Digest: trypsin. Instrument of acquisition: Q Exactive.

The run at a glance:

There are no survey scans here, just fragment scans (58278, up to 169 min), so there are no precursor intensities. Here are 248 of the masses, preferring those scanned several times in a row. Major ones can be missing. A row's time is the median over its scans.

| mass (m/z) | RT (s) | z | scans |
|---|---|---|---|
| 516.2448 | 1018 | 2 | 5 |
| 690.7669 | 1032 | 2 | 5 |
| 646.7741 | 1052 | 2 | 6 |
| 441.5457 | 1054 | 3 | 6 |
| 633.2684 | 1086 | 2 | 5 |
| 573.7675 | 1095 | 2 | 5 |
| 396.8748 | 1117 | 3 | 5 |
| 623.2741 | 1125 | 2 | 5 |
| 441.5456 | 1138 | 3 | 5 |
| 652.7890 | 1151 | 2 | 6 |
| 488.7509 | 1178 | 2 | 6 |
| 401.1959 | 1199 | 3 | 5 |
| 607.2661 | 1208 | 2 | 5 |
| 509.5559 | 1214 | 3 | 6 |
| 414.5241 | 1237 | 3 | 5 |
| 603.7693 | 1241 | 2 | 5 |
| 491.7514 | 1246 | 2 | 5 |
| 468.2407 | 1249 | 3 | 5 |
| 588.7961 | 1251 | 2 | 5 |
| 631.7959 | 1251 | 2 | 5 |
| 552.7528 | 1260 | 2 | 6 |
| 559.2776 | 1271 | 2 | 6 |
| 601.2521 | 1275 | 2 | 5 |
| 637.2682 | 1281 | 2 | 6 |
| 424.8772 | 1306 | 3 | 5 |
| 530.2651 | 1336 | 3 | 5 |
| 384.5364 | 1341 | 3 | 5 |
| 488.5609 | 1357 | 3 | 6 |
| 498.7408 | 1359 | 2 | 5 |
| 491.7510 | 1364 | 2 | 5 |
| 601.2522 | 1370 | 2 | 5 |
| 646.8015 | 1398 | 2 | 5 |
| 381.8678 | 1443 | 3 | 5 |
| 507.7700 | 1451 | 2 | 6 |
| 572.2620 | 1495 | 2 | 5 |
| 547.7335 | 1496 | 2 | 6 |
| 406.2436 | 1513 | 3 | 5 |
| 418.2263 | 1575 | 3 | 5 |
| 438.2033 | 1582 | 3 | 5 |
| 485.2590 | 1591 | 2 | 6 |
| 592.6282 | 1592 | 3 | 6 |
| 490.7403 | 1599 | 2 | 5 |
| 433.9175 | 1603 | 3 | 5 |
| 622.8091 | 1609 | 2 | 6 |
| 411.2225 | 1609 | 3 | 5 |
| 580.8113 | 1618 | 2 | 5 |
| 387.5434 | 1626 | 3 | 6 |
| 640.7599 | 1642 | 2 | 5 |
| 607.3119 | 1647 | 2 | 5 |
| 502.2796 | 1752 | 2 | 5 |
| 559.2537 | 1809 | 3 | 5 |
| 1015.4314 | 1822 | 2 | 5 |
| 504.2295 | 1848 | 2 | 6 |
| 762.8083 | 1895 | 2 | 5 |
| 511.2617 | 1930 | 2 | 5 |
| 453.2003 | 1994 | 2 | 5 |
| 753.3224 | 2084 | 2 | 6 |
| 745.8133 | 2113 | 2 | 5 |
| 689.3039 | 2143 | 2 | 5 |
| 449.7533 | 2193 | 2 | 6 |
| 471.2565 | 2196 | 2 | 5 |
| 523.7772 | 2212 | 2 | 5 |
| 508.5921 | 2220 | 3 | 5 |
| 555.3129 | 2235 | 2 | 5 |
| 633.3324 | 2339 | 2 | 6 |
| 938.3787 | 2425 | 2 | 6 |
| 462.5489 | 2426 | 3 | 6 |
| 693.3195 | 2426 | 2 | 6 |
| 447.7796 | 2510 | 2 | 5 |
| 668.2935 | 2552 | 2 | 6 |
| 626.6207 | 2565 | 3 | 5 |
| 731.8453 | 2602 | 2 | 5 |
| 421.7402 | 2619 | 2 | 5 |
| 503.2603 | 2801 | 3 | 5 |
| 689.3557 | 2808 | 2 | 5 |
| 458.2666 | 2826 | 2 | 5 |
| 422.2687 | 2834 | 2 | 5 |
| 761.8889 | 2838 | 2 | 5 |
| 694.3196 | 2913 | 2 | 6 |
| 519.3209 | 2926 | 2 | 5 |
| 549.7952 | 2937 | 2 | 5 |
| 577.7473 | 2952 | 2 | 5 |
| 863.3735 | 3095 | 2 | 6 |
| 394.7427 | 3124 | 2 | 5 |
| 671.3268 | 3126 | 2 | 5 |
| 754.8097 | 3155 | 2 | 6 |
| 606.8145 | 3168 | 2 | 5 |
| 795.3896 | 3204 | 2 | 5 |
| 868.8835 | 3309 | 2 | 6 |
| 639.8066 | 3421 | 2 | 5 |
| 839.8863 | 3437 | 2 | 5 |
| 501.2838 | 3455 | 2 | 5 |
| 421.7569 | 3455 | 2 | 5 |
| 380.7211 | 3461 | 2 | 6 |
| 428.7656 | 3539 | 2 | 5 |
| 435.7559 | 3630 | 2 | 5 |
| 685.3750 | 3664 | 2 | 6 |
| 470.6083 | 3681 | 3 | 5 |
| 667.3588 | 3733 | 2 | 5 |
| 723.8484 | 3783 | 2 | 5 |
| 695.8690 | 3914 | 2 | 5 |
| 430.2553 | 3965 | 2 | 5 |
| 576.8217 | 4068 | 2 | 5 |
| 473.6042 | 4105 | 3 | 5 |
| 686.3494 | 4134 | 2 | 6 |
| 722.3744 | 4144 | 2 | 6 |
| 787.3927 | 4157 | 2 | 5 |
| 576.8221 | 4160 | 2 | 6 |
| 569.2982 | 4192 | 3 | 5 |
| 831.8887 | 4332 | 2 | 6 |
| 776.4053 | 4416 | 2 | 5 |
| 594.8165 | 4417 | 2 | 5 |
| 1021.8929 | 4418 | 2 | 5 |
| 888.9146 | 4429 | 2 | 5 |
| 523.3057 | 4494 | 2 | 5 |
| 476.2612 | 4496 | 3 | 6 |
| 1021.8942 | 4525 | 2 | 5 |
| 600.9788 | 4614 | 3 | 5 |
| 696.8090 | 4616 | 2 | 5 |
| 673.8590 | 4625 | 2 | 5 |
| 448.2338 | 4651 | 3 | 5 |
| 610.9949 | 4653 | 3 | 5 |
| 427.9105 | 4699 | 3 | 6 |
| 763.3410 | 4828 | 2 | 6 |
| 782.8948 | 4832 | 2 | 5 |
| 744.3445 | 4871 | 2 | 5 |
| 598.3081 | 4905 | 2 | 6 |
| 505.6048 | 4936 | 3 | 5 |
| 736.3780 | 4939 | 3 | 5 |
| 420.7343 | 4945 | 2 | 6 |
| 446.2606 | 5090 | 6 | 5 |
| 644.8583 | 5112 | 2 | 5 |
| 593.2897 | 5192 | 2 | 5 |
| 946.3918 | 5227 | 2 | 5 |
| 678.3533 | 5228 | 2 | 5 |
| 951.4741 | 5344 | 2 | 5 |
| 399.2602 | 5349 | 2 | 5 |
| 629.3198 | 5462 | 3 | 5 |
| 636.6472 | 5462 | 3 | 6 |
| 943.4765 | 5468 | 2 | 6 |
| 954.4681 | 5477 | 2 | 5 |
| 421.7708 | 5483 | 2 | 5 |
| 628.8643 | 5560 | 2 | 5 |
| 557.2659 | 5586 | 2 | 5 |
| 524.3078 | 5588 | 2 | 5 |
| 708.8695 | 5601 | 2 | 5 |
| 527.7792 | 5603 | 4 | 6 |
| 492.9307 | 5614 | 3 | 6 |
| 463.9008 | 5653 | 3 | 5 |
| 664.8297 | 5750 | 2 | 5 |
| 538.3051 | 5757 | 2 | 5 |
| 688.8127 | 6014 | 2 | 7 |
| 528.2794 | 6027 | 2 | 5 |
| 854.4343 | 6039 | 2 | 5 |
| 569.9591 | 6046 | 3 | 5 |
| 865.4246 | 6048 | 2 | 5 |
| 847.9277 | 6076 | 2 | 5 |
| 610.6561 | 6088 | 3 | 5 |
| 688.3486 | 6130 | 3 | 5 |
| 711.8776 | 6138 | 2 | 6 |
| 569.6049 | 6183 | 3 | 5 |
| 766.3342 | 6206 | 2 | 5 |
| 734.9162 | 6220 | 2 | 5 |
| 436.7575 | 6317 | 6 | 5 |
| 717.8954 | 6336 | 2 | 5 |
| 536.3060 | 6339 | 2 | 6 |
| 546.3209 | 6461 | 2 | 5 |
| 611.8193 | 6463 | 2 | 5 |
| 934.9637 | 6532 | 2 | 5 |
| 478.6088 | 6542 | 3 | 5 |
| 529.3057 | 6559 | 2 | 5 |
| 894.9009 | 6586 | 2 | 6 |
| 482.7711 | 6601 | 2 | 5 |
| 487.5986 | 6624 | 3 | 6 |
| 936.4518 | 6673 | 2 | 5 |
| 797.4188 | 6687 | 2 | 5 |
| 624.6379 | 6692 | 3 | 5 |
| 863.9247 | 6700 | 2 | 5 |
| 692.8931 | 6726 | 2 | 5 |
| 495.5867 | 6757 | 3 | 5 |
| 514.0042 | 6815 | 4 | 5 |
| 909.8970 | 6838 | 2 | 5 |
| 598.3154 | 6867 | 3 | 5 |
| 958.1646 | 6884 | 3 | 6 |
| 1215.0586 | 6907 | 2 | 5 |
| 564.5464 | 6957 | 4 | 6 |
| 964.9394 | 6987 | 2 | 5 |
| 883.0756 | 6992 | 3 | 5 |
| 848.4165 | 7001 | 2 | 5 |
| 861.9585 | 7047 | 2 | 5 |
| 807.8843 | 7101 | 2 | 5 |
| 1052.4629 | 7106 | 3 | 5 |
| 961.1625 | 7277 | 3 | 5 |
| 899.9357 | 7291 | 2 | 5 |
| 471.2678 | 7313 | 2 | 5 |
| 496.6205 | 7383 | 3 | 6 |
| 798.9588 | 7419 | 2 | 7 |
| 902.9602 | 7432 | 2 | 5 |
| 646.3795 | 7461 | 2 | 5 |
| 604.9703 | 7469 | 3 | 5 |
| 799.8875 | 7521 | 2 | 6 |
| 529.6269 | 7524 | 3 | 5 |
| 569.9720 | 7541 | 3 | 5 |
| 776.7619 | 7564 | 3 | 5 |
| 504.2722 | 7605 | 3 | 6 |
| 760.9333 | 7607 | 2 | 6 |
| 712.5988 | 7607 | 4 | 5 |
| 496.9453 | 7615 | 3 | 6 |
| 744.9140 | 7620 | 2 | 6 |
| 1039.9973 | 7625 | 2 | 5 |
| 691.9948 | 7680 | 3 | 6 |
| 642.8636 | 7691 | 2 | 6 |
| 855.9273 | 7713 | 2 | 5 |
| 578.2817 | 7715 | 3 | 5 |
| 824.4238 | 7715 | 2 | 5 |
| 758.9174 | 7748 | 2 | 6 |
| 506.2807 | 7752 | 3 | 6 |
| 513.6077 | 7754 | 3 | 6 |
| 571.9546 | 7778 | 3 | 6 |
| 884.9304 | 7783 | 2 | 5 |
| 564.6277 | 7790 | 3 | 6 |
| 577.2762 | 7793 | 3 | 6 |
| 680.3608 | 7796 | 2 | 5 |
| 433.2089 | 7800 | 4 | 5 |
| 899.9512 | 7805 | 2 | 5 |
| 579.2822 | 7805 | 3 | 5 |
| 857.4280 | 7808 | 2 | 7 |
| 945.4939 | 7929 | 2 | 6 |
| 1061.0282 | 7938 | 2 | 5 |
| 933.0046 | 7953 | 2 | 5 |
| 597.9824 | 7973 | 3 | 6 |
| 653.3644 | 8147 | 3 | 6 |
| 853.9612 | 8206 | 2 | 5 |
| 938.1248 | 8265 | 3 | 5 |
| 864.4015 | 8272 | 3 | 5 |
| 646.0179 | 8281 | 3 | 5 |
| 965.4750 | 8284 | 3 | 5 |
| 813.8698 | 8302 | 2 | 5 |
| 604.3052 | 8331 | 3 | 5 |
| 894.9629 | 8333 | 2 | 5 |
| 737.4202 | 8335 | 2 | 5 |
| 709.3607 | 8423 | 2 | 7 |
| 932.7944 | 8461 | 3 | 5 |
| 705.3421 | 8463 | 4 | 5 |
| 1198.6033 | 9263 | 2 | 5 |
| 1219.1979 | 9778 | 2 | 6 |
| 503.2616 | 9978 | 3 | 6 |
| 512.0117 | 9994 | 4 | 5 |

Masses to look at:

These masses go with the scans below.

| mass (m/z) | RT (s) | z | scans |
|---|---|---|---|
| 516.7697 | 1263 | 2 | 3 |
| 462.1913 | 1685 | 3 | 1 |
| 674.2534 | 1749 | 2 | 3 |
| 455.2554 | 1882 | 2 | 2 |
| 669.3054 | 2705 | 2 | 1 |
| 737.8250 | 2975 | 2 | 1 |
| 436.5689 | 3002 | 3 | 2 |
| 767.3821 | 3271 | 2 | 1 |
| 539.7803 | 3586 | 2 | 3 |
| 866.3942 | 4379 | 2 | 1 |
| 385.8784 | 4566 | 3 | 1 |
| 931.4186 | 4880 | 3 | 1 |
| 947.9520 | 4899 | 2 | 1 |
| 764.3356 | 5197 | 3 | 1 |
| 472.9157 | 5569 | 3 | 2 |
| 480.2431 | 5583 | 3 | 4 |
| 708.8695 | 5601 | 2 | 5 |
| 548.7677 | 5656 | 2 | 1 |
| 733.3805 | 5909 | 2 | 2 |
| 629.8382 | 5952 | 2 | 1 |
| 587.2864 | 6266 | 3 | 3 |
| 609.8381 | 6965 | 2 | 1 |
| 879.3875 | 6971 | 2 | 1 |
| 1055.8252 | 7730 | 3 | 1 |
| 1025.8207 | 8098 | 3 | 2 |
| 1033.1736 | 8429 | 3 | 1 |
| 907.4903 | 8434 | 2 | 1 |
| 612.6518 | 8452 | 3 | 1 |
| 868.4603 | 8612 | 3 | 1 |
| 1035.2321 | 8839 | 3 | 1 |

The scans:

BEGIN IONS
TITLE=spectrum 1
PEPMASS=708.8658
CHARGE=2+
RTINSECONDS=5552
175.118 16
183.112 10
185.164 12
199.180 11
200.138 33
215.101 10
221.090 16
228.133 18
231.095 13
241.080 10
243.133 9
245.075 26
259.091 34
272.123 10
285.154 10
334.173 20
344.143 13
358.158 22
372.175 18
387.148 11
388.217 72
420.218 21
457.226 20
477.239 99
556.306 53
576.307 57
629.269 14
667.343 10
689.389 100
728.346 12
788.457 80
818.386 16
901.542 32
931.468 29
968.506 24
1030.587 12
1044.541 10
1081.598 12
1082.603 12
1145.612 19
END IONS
Suggested sequence: GDVDEVILVGGSTR - weak, 60%; or GDVDEIVLVGGSTR - very weak, 25%
The order of two neighbouring residues is in doubt.
Ions assigned, assuming the first: {"175.118": "y1", "272.123": "b3", "344.143": "int. VDE", "387.148": "b4", "420.218": "y4", "457.226": "int. DEVI", "477.239": "y5", "576.307": "y6", "689.389": "y7", "728.346": "b7", "901.542": "y9", "1030.587": "y10", "1145.612": "y11"}

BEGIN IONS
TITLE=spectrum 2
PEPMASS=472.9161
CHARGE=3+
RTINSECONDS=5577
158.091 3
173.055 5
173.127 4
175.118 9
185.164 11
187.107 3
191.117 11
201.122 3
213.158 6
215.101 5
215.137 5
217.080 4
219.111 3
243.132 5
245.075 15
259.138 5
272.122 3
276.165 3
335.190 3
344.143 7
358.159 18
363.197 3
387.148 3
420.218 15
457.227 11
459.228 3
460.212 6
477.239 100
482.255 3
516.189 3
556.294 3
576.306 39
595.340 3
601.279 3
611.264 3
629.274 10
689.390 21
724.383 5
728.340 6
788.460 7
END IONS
Suggested sequence: GDVDEIVLVGGSTR - weak, 40%; or GDVDEVILVGGSTR - very weak, 35%
The order of two neighbouring residues is in doubt.
Ions assigned, assuming the first: {"158.091": "y1-NH3", "173.055": "b2", "175.118": "y1", "185.164": "int. IV-CO", "187.107": "int. DV-CO", "213.158": "int. IV", "215.101": "int. DV", "215.137": "int. EI-CO", "217.080": "int. DE-CO", "243.132": "int. EI", "245.075": "int. DE", "259.138": "y2-NH3", "272.122": "b3", "276.165": "y2", "344.143": "int. VDE", "358.159": "int. DEI", "363.197": "y3", "387.148": "b4", "420.218": "y4", "457.227": "int. VDEI", "459.228": "y5-H2O", "460.212": "y5-NH3", "477.239": "y5", "516.189": "b5", "576.306": "y6", "601.279": "a6", "611.264": "b6-H2O", "629.274": "b6", "689.390": "y7", "728.340": "b7", "788.460": "y8"}

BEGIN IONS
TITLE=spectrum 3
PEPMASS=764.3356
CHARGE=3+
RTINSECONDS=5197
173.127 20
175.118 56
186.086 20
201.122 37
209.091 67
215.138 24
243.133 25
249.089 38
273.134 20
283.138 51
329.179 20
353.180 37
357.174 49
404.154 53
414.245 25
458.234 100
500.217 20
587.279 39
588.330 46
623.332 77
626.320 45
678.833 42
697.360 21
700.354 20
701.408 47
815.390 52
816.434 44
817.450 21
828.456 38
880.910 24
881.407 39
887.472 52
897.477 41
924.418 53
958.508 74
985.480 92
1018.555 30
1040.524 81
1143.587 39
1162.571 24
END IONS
Suggested sequence: EPGC[Carbamidomethyl]SMC[Carbamidomethyl]LAMNPDKLQ[Deamidated]PGER - very strong, 99%
Ions assigned: {"175.118": "y1", "209.091": "b2-H2O", "458.234": "y4", "587.279": "y5", "678.833": "y12^2", "700.354": "y6", "815.390": "y14^2", "828.456": "y7", "880.910": "y15^2", "881.407": "y15^2 isotope", "924.418": "y16^2", "1040.524": "y9"}

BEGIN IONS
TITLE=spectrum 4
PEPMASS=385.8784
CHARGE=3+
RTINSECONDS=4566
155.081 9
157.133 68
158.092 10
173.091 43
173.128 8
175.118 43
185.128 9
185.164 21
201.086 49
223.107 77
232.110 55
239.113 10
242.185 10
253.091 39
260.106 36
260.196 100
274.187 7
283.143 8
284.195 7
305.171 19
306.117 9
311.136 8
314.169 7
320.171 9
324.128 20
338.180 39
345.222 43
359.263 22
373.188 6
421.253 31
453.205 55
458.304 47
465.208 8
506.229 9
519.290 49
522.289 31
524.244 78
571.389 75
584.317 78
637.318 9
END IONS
Suggested sequence: SLHDALC[Carbamidomethyl]VLK - very strong, 99%
Ions assigned: {"173.128": "a2", "242.185": "y2-H2O", "260.196": "y2", "320.171": "b3-H2O", "324.128": "int. HDA", "338.180": "b3", "359.263": "y3", "373.188": "int. LC[Carbamidomethyl]V", "453.205": "b4", "506.229": "b5-H2O", "519.290": "y4", "524.244": "b5", "637.318": "b6"}

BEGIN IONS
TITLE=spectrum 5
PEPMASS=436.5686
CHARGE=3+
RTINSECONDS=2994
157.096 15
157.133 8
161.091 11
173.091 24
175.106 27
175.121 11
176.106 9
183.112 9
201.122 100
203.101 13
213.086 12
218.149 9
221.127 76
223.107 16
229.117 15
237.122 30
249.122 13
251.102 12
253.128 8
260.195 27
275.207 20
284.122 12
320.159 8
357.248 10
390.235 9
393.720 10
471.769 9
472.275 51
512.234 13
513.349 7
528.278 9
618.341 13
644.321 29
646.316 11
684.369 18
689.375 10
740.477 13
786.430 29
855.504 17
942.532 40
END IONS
Suggested sequence: TFTATPADIDKK - strong, 90%
Ions assigned: {"221.127": "a2", "249.122": "b2", "275.207": "y2", "284.122": "int. PAD", "320.159": "int. FTA", "390.235": "y3", "393.720": "y7^2", "512.234": "int. PADID", "618.341": "y5", "689.375": "y6", "786.430": "y7"}

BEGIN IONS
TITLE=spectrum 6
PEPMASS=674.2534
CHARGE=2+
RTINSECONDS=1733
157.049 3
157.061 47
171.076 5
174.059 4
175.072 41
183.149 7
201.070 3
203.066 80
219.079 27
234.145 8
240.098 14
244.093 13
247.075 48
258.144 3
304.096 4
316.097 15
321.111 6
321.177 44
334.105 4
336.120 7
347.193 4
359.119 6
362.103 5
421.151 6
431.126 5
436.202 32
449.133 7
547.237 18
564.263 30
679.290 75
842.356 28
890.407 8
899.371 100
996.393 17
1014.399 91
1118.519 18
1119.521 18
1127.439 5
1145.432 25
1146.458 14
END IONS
Suggested sequence: SDMDGYDQDSSK - very strong, 99%
Ions assigned: {"175.072": "a2", "203.066": "b2", "219.079": "int. DM-CO", "234.145": "y2", "244.093": "int. DQ", "247.075": "int. DM", "304.096": "int. MDG", "316.097": "b3-H2O", "321.177": "y3", "334.105": "b3", "336.120": "int. DGY", "359.119": "int. DQD", "362.103": "int. DMD", "431.126": "b4-H2O", "436.202": "y4", "449.133": "b4", "547.237": "y5-NH3", "564.263": "y5", "679.290": "y6", "842.356": "y7", "899.371": "y8", "996.393": "y9-H2O", "1014.399": "y9", "1127.439": "y10-H2O", "1145.432": "y10"}

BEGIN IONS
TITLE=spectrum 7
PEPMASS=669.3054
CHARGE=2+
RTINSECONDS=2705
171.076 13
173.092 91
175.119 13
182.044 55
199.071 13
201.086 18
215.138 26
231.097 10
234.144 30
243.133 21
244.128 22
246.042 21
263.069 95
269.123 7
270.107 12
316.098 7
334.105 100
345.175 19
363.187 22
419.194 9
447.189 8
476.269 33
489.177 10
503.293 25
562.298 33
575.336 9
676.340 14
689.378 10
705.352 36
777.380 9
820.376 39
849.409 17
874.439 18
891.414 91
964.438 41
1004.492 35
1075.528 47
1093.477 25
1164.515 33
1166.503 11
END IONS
Suggested sequence: DM[Oxidation]ALADSDNTIR - very strong, 99%
Ions assigned: {"175.119": "y1", "199.071": "b2-CH4SO", "215.138": "int. TI", "263.069": "b2", "270.107": "b3-CH4SO", "316.098": "b3-H2O", "334.105": "b3", "419.194": "a4", "447.189": "b4", "503.293": "y4", "705.352": "y6", "820.376": "y7", "891.414": "y8", "1004.492": "y9", "1075.528": "y10"}

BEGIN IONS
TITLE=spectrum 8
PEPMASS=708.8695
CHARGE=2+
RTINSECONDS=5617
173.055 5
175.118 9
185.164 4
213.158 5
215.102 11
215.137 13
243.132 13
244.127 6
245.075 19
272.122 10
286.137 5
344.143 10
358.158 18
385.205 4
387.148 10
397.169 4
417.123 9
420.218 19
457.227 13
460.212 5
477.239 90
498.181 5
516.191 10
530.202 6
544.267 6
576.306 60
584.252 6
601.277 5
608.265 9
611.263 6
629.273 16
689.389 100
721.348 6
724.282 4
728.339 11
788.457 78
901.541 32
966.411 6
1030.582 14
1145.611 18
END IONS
Suggested sequence: GDVDEIVLVGGSTR - moderate, 70%
Ions assigned: {"173.055": "b2", "175.118": "y1", "185.164": "int. IV-CO", "213.158": "int. IV", "215.102": "int. DV", "215.137": "int. EI-CO", "243.132": "int. EI", "244.127": "a3", "245.075": "int. DE", "272.122": "b3", "344.143": "int. VDE", "358.158": "int. DEI", "387.148": "b4", "420.218": "y4", "457.227": "int. VDEI", "460.212": "y5-NH3", "477.239": "y5", "498.181": "b5-H2O", "516.191": "b5", "576.306": "y6", "601.277": "a6", "611.263": "b6-H2O", "629.273": "b6", "689.389": "y7", "728.339": "b7", "788.457": "y8", "901.541": "y9", "1030.582": "y10", "1145.611": "y11"}

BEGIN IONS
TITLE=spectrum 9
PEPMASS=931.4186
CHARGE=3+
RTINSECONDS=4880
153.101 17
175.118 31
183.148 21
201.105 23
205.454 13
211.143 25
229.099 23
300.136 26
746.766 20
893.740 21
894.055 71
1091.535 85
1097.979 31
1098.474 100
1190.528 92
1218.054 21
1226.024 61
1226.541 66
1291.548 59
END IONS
Suggested sequence: LPMAGQGTFSTQGNSSDGTGNGGSSVSLR plus a sodium ion in place of a proton (+21.982 Da), site not determined - weak, 40%
Ions assigned: {"175.118": "y1", "183.148": "a2", "201.105": "int. PM-CO", "211.143": "b2", "229.099": "int. PM", "300.136": "int. PMA", "1091.535": "b11", "1097.979": "y23^2", "1190.528": "y25^2", "1226.024": "y26^2", "1291.548": "y27^2"}

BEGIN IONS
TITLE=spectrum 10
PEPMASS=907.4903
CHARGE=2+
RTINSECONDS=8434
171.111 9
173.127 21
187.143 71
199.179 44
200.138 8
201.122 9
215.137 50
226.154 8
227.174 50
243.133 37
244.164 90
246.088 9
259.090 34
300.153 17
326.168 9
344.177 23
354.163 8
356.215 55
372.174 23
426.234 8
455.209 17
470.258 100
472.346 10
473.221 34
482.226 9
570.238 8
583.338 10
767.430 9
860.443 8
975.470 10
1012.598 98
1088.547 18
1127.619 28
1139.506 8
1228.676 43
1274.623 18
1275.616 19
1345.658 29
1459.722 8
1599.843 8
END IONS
Suggested sequence: ILELADALDNYIPEPK - strong, 90%
Ions assigned: {"199.179": "a2", "215.137": "int. LE-CO", "226.154": "y2-H2O", "227.174": "b2", "243.133": "int. LE", "244.164": "y2", "300.153": "int. LAD", "356.215": "b3", "470.258": "y4", "583.338": "y5", "860.443": "y7", "975.470": "y8", "1088.547": "y9", "1274.623": "y11", "1275.616": "y11 isotope", "1345.658": "y12"}

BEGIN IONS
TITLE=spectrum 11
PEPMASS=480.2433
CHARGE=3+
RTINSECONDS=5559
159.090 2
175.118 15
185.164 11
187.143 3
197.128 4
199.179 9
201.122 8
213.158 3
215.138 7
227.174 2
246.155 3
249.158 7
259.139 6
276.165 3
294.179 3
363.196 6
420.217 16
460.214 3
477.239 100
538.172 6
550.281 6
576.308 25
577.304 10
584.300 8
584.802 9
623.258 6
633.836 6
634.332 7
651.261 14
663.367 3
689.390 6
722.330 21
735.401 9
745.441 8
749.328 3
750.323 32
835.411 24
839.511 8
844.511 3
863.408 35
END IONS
Suggested sequence: GDVDEVILVGGSTR, carrying a sodium ion in place of a proton (+21.982 Da) at an undetermined site - strong, 90%
Ions assigned: {"175.118": "y1", "185.164": "int. VI-CO", "199.179": "int. IL-CO", "213.158": "int. VI", "227.174": "int. IL", "259.139": "y2-NH3", "276.165": "y2", "363.196": "y3", "420.217": "y4", "460.214": "y5-NH3", "477.239": "y5", "538.172": "b5", "576.308": "y6", "584.300": "y11^2", "584.802": "y11^2 isotope", "633.836": "y12^2", "634.332": "y12^2 isotope", "689.390": "y7", "722.330": "a7", "750.323": "b7", "835.411": "a8", "863.408": "b8"}

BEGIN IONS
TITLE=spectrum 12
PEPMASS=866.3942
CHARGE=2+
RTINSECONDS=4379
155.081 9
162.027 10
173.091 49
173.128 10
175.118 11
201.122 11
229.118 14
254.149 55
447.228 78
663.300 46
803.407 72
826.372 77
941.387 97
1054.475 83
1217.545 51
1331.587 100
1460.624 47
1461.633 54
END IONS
Suggested sequence: ATVEGGYLDYTDGQSR - very strong, 99%
Ions assigned: {"155.081": "b2-H2O", "173.091": "b2", "173.128": "int. TV-CO", "175.118": "y1", "201.122": "int. TV", "229.118": "int. VE", "254.149": "b3-H2O", "447.228": "y4", "663.300": "y6", "826.372": "y7", "941.387": "y8", "1054.475": "y9", "1217.545": "y10", "1331.587": "y12", "1460.624": "y13", "1461.633": "y13 isotope"}

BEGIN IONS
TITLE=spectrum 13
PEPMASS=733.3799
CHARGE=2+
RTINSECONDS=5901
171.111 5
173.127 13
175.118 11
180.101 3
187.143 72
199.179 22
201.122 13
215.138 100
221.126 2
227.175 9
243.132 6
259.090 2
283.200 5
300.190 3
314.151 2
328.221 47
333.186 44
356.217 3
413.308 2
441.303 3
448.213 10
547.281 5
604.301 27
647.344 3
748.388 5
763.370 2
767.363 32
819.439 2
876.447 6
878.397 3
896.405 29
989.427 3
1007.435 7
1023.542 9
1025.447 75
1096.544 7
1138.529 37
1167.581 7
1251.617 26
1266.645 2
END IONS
Suggested sequence: TLLIEEYGVDGTR - very strong, 99%
Ions assigned: {"175.118": "y1", "187.143": "a2", "199.179": "int. LL-CO", "215.138": "b2", "227.175": "int. LL", "243.132": "int. IE", "259.090": "int. EE", "328.221": "b3", "333.186": "y3", "356.217": "int. LIE", "413.308": "a4", "441.303": "b4", "448.213": "y4", "547.281": "y5", "604.301": "y6", "767.363": "y7", "878.397": "y8-H2O", "896.405": "y8", "1007.435": "y9-H2O", "1025.447": "y9", "1138.529": "y10", "1251.617": "y11"}

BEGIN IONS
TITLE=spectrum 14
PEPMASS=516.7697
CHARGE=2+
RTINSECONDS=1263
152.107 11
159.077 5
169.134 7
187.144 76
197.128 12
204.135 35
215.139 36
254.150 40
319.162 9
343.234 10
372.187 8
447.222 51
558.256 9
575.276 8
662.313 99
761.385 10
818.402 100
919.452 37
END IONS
Suggested sequence: LTGVSQGADGK - very strong, 99%
Ions assigned: {"159.077": "int. TG", "187.144": "a2", "197.128": "b2-H2O", "204.135": "y2", "215.139": "b2", "254.150": "b3-H2O", "319.162": "y3", "372.187": "y4-H2O", "447.222": "y5", "558.256": "y6-NH3", "575.276": "y6", "662.313": "y7", "761.385": "y8", "818.402": "y9", "919.452": "y10"}

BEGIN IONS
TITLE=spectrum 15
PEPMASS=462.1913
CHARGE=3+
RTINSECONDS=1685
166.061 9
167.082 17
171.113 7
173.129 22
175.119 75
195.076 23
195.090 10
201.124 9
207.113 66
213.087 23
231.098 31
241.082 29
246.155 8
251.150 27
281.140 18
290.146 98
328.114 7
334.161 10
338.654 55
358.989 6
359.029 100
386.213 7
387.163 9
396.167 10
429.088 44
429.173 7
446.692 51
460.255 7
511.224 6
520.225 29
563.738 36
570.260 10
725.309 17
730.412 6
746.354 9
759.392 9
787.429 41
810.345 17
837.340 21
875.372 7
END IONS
Suggested sequence: EESFTDDRDDR - very strong, 99%
Ions assigned: {"175.119": "y1", "231.098": "a2", "241.082": "b2-H2O", "281.140": "y4^2", "290.146": "y2", "328.114": "b3-H2O", "338.654": "y5^2", "387.163": "y3-H2O", "396.167": "y6^2", "446.692": "y7^2", "511.224": "y8-H2O^2", "520.225": "y8^2", "563.738": "y9^2"}

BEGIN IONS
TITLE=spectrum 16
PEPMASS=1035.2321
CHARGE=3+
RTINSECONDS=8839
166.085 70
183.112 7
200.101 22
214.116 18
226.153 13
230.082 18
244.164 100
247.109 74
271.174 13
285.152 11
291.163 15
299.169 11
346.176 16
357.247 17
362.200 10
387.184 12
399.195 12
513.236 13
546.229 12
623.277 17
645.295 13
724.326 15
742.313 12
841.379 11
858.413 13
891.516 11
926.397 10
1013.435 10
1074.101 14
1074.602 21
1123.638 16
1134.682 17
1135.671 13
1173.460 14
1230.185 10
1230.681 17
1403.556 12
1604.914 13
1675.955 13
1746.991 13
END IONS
Suggested sequence: VM[Oxidation]VNNANVVATDIAASNGVIHVIDTVLLPK - strong, 90%
Ions assigned: {"183.112": "b2-CH4SO", "214.116": "int. VN", "226.153": "y2-H2O", "244.164": "y2", "247.109": "b2", "285.152": "int. ANV", "346.176": "b3", "357.247": "y3", "387.184": "int. VATD", "399.195": "int. VNNA", "645.295": "b6", "742.313": "b7-NH3", "841.379": "b8-NH3", "858.413": "b8", "1074.101": "y21^2", "1074.602": "y21^2 isotope", "1123.638": "y22^2", "1134.682": "y10", "1230.185": "y24^2", "1230.681": "y24^2 isotope", "1604.914": "y15", "1675.955": "y16", "1746.991": "y17"}

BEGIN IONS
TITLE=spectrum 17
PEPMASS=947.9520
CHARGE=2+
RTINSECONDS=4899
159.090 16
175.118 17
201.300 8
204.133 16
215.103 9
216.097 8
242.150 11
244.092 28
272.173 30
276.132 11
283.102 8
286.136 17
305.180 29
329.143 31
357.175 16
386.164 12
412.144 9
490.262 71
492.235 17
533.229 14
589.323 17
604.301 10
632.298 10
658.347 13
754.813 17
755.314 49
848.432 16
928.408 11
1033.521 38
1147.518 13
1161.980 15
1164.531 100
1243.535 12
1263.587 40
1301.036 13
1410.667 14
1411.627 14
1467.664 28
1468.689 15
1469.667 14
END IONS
Suggested sequence: AAVDAGFVSNDMQVGQTGK - very strong, 99%
Ions assigned: {"204.133": "y2", "215.103": "int. VD", "242.150": "b3", "244.092": "int. DAG", "276.132": "int. AGF", "286.136": "int. AVD", "305.180": "y3", "357.175": "b4", "490.262": "y5", "589.323": "y6", "604.301": "a7", "632.298": "b7", "848.432": "y8", "1147.518": "y11-NH3", "1164.531": "y11", "1263.587": "y12", "1410.667": "y13", "1467.664": "y14"}

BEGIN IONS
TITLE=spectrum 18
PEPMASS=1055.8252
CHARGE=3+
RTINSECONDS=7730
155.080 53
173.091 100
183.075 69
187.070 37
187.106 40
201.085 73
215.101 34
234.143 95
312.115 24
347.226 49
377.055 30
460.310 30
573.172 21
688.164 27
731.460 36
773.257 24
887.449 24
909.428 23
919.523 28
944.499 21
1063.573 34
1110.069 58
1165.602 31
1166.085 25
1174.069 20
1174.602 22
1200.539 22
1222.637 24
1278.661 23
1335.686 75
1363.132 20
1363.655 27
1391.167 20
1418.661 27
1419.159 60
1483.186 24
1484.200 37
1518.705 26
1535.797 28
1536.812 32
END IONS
Suggested sequence: AENC[Carbamidomethyl]DALQGFQVC[Carbamidomethyl]HSLGGGTGSGMGTLLISK - strong, 90%
Ions assigned: {"173.091": "a2", "183.075": "b2-H2O", "187.070": "int. DA", "201.085": "b2", "234.143": "y2", "347.226": "y3", "460.310": "y4", "731.460": "y7", "919.523": "y9", "1063.573": "y11", "1278.661": "y14", "1335.686": "y15", "1483.186": "y29^2", "1535.797": "y17", "1536.812": "y17 isotope"}

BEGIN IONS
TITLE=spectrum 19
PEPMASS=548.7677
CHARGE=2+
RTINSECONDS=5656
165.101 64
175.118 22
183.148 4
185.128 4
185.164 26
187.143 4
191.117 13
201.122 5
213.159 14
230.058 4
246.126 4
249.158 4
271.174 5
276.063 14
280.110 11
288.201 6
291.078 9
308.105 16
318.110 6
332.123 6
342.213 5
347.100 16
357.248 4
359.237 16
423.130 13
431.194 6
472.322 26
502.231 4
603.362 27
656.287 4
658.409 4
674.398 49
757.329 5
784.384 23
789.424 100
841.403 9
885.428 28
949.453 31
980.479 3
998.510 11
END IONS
Suggested sequence: FC[Carbamidomethyl]DAMLAIR - very strong, 99%
Ions assigned: {"175.118": "y1", "185.128": "int. LA", "271.174": "y2-NH3", "276.063": "int. C[Carbamidomethyl]D", "280.110": "a2", "288.201": "y2", "308.105": "b2", "318.110": "int. DAM", "342.213": "y3-NH3", "347.100": "int. C[Carbamidomethyl]DA", "359.237": "y3", "423.130": "b3", "431.194": "int. DAML", "472.322": "y4", "603.362": "y5", "674.398": "y6", "789.424": "y7", "949.453": "y8"}

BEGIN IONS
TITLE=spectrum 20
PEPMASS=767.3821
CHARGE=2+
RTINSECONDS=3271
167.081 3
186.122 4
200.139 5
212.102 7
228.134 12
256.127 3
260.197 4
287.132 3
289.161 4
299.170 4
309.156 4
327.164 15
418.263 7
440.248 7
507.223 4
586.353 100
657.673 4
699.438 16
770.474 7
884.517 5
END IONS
Suggested sequence: GTAGTDM[Oxidation]NAIPASAIK - strong, 90%
Ions assigned: {"212.102": "b3-H2O", "256.127": "int. PAS", "260.197": "y2", "287.132": "b4", "299.170": "int. NAI", "327.164": "int. PASA", "418.263": "y4", "440.248": "int. PASAI", "586.353": "y6", "699.438": "y7", "770.474": "y8", "884.517": "y9"}

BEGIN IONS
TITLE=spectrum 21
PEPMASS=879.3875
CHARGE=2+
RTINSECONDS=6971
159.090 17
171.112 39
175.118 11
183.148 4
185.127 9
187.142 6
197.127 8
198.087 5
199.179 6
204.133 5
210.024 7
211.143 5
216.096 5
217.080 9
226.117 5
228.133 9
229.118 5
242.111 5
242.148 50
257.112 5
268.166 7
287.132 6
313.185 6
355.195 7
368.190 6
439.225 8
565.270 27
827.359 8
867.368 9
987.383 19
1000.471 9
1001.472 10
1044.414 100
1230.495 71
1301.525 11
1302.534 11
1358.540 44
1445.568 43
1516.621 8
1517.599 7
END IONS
Suggested sequence: LSQAGAWGC[Carbamidomethyl]FDEFNR - strong, 90%; or LQSAGAWGC[Carbamidomethyl]FDEFNR - very weak, 10%
The order of two neighbouring residues is in doubt.
Ions assigned, assuming the first: {"159.090": "imm(W)", "175.118": "y1", "198.087": "int. SQ-H2O", "216.096": "int. SQ", "287.132": "int. SQA", "439.225": "b5-H2O", "565.270": "y4", "827.359": "y6", "987.383": "y7", "1044.414": "y8", "1230.495": "y9", "1301.525": "y10", "1302.534": "y10 isotope", "1358.540": "y11"}

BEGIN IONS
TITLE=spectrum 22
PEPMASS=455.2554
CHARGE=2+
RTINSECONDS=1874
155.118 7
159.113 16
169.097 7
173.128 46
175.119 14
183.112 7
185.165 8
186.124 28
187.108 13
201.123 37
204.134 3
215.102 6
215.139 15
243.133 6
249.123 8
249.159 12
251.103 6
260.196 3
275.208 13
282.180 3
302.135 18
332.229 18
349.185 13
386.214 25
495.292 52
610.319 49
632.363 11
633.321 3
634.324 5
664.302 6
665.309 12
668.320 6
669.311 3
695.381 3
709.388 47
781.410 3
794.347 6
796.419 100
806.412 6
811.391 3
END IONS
Suggested sequence: LSVDYGKK - very strong, 98%
Ions assigned: {"159.113": "int. SV-CO", "169.097": "int. SV-H2O", "173.128": "a2", "183.112": "b2-H2O", "186.124": "int. GK", "187.108": "int. SV", "201.123": "b2", "215.102": "int. VD", "275.208": "y2", "282.180": "b3-H2O", "302.135": "int. SVD", "332.229": "y3", "349.185": "int. YGK", "495.292": "y4", "610.319": "y5", "709.388": "y6", "796.419": "y7"}

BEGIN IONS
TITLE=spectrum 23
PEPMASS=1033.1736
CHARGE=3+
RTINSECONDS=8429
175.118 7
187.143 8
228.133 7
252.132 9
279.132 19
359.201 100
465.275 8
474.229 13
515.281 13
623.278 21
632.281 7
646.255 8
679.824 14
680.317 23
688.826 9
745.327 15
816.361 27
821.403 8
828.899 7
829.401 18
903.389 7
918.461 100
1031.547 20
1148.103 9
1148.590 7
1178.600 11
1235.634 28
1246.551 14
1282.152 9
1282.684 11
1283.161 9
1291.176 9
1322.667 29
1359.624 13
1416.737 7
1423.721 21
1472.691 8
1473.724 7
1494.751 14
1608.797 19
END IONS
Suggested sequence: QPDGHQVASTQNLLNATSGFIPTFVDPSR - strong, 90%
Ions assigned: {"175.118": "y1", "228.133": "int. QV", "359.201": "y3", "474.229": "y4", "623.278": "b12-H2O^2", "632.281": "b12^2", "646.255": "b6-NH3", "679.824": "b13-H2O^2", "680.317": "b13-NH3^2", "688.826": "b13^2", "745.327": "b7-NH3", "816.361": "b8-NH3", "821.403": "y7", "828.899": "b16-H2O^2", "829.401": "b16-NH3^2", "903.389": "b9-NH3", "918.461": "y8", "1031.547": "y9", "1178.600": "y10", "1235.634": "y11", "1246.551": "b12-NH3", "1282.152": "y24^2", "1322.667": "y12", "1359.624": "b13-NH3", "1423.721": "y13", "1472.691": "b14-NH3", "1494.751": "y14", "1608.797": "y15"}

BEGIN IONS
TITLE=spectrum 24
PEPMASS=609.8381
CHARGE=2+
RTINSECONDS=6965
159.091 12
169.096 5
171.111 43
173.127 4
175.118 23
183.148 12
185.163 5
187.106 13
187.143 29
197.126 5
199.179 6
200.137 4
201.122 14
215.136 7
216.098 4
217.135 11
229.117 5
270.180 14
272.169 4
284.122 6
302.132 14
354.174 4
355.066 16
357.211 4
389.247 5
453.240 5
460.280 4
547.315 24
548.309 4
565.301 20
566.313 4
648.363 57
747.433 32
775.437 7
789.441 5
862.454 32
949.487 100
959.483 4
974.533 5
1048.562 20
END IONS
Suggested sequence: GIVSDVTSALTR - very strong, 99%
Ions assigned: {"169.096": "int. VS-H2O", "171.111": "b2", "173.127": "int. VT-CO", "175.118": "y1", "187.106": "int. VS", "187.143": "int. LT-CO", "197.126": "int. LT-H2O", "201.122": "int. VT", "215.136": "int. LT", "270.180": "b3", "284.122": "int. VSD-H2O", "302.132": "int. VSD", "357.211": "b4", "389.247": "y3", "460.280": "y4", "547.315": "y5", "648.363": "y6", "747.433": "y7", "862.454": "y8", "949.487": "y9", "1048.562": "y10"}

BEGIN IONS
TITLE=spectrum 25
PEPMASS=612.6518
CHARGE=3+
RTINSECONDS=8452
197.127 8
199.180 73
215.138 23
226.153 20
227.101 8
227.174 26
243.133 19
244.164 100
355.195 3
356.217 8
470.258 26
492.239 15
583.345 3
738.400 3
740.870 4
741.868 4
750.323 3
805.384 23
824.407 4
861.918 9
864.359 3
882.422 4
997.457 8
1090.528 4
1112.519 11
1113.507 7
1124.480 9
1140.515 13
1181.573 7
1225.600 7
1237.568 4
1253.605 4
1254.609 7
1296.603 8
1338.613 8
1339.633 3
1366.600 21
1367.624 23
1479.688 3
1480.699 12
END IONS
Compared with scan 10, the neutral mass is about 21.97 Da heavier. Shared peaks include scan 10's b2, b3, y2, y4 and y5. Shifted by that mass: scan 10's y8 to 997.457, y11 to 1296.603, y12 to 1367.624.
Suggested sequence: ILELADALDNYIPEPK + a sodium ion in place of a proton (+21.982 Da) (site open) - strong, 90%
Ions assigned: {"199.180": "a2", "215.138": "int. LE-CO", "226.153": "y2-H2O", "227.101": "int. PE", "227.174": "b2", "243.133": "int. LE", "244.164": "y2", "355.195": "y3-H2O", "356.217": "b3", "470.258": "y4", "583.345": "y5", "740.870": "y13^2", "805.384": "y14^2", "861.918": "y15^2", "997.457": "y8", "1090.528": "b10", "1181.573": "y10", "1225.600": "a11", "1253.605": "b11", "1296.603": "y11", "1367.624": "y12"}

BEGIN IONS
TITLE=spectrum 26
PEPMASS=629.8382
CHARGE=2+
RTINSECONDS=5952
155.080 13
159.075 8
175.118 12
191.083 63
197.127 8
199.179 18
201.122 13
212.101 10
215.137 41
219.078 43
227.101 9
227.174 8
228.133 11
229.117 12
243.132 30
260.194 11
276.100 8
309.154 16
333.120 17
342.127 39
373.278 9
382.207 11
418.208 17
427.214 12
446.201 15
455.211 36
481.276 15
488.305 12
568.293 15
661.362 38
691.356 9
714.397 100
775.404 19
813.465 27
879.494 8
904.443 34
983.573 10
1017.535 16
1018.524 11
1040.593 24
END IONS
Suggested sequence: M[Oxidation]AGGLVPEDLIK - very strong, 99%
Ions assigned: {"155.080": "b2-CH4SO", "191.083": "a2", "197.127": "int. VP", "199.179": "int. LI-CO", "201.122": "int. DL-CO", "212.101": "b3-CH4SO", "219.078": "b2", "227.101": "int. PE", "227.174": "int. LI", "228.133": "int. GGL", "229.117": "int. DL", "260.194": "y2", "276.100": "b3", "333.120": "b4", "342.127": "int. PED", "373.278": "y3", "382.207": "b5-CH4SO", "418.208": "a5", "446.201": "b5", "455.211": "int. PEDL", "481.276": "b6-CH4SO", "488.305": "y4", "568.293": "int. PEDLI", "714.397": "y6", "813.465": "y7", "983.573": "y9", "1040.593": "y10"}

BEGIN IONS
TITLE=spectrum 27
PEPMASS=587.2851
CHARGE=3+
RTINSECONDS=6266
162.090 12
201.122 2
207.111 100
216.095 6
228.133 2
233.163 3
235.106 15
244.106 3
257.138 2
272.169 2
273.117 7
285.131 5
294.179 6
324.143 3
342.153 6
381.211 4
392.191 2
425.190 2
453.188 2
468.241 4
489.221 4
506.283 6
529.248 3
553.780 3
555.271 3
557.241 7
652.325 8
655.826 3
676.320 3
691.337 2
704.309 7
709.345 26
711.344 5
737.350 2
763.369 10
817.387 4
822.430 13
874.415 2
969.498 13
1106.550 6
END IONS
Suggested sequence: no confident match

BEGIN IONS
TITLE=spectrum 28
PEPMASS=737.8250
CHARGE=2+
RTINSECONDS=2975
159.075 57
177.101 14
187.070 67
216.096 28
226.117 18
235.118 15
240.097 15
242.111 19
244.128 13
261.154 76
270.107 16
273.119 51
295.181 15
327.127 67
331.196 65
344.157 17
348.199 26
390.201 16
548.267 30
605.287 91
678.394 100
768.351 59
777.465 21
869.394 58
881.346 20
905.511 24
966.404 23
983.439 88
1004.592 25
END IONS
Suggested sequence: DATGFNTYGSAENK - very strong, 99%
Ions assigned: {"159.075": "a2", "187.070": "b2", "216.096": "int. NT", "244.128": "y2-NH3", "261.154": "y2", "270.107": "b3-H2O", "327.127": "b4-H2O", "390.201": "y3", "548.267": "y5", "605.287": "y6", "768.351": "y7", "869.394": "y8", "966.404": "y9-NH3", "983.439": "y9"}

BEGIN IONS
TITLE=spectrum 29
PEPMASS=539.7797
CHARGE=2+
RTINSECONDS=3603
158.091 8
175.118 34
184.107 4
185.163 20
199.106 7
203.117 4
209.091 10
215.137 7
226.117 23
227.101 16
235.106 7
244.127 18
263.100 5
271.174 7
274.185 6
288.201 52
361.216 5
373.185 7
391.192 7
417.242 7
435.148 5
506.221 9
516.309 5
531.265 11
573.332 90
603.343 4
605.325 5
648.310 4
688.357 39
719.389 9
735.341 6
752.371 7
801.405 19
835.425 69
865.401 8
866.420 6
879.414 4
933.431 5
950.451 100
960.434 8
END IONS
Suggested sequence: KDFDGVELR - very strong, 99%
Ions assigned: {"158.091": "y1-NH3", "175.118": "y1", "226.117": "b2-H2O", "227.101": "b2-NH3", "235.106": "int. DF-CO", "244.127": "b2", "263.100": "int. DF", "271.174": "y2-NH3", "288.201": "y2", "373.185": "b3-H2O", "391.192": "b3", "417.242": "y3", "435.148": "int. DFDG", "506.221": "b4", "516.309": "y4", "531.265": "parent-NH3^2", "573.332": "y5", "688.357": "y6", "835.425": "y7", "933.431": "y8-NH3", "950.451": "y8"}

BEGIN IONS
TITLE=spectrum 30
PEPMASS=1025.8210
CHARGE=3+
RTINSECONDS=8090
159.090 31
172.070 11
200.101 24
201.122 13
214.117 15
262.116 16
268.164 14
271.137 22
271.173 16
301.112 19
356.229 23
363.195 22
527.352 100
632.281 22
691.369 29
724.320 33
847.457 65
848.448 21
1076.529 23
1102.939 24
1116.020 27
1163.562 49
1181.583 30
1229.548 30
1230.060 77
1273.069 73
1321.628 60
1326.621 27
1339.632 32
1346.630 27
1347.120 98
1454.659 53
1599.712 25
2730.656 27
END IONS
Suggested sequence: none found

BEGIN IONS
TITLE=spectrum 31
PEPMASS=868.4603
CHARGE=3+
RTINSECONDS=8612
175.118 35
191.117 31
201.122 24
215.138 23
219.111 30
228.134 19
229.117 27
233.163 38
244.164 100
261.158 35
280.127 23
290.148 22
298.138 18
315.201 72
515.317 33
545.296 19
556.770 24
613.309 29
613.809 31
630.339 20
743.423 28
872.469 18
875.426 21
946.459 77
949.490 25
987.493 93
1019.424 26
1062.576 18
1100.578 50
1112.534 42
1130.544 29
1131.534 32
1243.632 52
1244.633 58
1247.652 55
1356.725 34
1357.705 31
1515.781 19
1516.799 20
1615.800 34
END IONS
Suggested sequence: AFAEAEK[Methyl]NAPSIIFIDEIDSIAPK - very weak, 30%; or AFAE[Methyl]AEKNAPSIIFIDEIDSIAPK - very weak, 30%; or AFAEAE[Methyl]KNAPSIIFIDEIDSIAPK - very weak, 30%
The fragments leave the site open.
Ions assigned, assuming the first: {"191.117": "a2", "201.122": "int. SI", "219.111": "b2", "229.117": "int. ID", "233.163": "int. IF-CO", "244.164": "y2", "261.158": "int. IF", "290.148": "b3", "315.201": "y3", "515.317": "y5", "556.770": "b11-H2O^2", "613.309": "y6-NH3", "613.809": "b12-NH3^2", "630.339": "y6", "743.423": "y7", "872.469": "y8", "875.426": "b8", "946.459": "b9", "987.493": "y9", "1100.578": "y10", "1112.534": "b11-H2O", "1130.544": "b11", "1243.632": "b12", "1244.633": "b12 isotope", "1247.652": "y11", "1356.725": "b13"}

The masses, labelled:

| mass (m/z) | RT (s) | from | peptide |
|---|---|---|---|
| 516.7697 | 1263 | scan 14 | LTGVSQGADGK |
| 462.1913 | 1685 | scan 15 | EESFTDDRDDR |
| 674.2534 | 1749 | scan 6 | SDMDGYDQDSSK |
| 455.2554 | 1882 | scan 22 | LSVDYGKK |
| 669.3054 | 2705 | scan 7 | DM[Oxidation]ALADSDNTIR |
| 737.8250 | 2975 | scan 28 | DATGFNTYGSAENK |
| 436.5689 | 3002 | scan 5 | TFTATPADIDKK |
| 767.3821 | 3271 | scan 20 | GTAGTDM[Oxidation]NAIPASAIK |
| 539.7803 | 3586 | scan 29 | KDFDGVELR |
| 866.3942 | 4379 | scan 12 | ATVEGGYLDYTDGQSR |
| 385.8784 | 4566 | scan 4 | SLHDALC[Carbamidomethyl]VLK |
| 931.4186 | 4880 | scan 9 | LPMAGQGTFSTQGNSSDGTGNGGSSVSLR, carrying a sodium ion in place of a proton (+21.982 Da) at an undetermined site (only a guess) |
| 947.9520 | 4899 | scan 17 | AAVDAGFVSNDMQVGQTGK |
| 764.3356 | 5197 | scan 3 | EPGC[Carbamidomethyl]SMC[Carbamidomethyl]LAMNPDKLQ[Deamidated]PGER |
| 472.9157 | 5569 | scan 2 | GDVDEIVLVGGSTR (only a guess) |
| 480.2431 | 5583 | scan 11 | GDVDEVILVGGSTR with a sodium ion in place of a proton (+21.982 Da) (unlocalised) |
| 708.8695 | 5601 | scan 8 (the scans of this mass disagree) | GDVDEIVLVGGSTR (uncertain) |
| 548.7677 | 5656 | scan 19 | FC[Carbamidomethyl]DAMLAIR |
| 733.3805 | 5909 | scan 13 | TLLIEEYGVDGTR |
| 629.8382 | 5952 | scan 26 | M[Oxidation]AGGLVPEDLIK |
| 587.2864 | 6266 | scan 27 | unlabelled |
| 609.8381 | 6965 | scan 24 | GIVSDVTSALTR |
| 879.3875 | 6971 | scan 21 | LSQAGAWGC[Carbamidomethyl]FDEFNR |
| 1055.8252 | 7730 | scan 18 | AENC[Carbamidomethyl]DALQGFQVC[Carbamidomethyl]HSLGGGTGSGMGTLLISK |
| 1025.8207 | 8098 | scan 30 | unlabelled |
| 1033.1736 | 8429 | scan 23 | QPDGHQVASTQNLLNATSGFIPTFVDPSR |
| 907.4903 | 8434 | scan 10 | ILELADALDNYIPEPK |
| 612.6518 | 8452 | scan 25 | ILELADALDNYIPEPK plus a sodium ion in place of a proton (+21.982 Da), site not determined |
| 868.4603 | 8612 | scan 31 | AFAEAEK[Methyl]NAPSIIFIDEIDSIAPK (site uncertain) |
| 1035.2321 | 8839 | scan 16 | VM[Oxidation]VNNANVVATDIAASNGVIHVIDTVLLPK |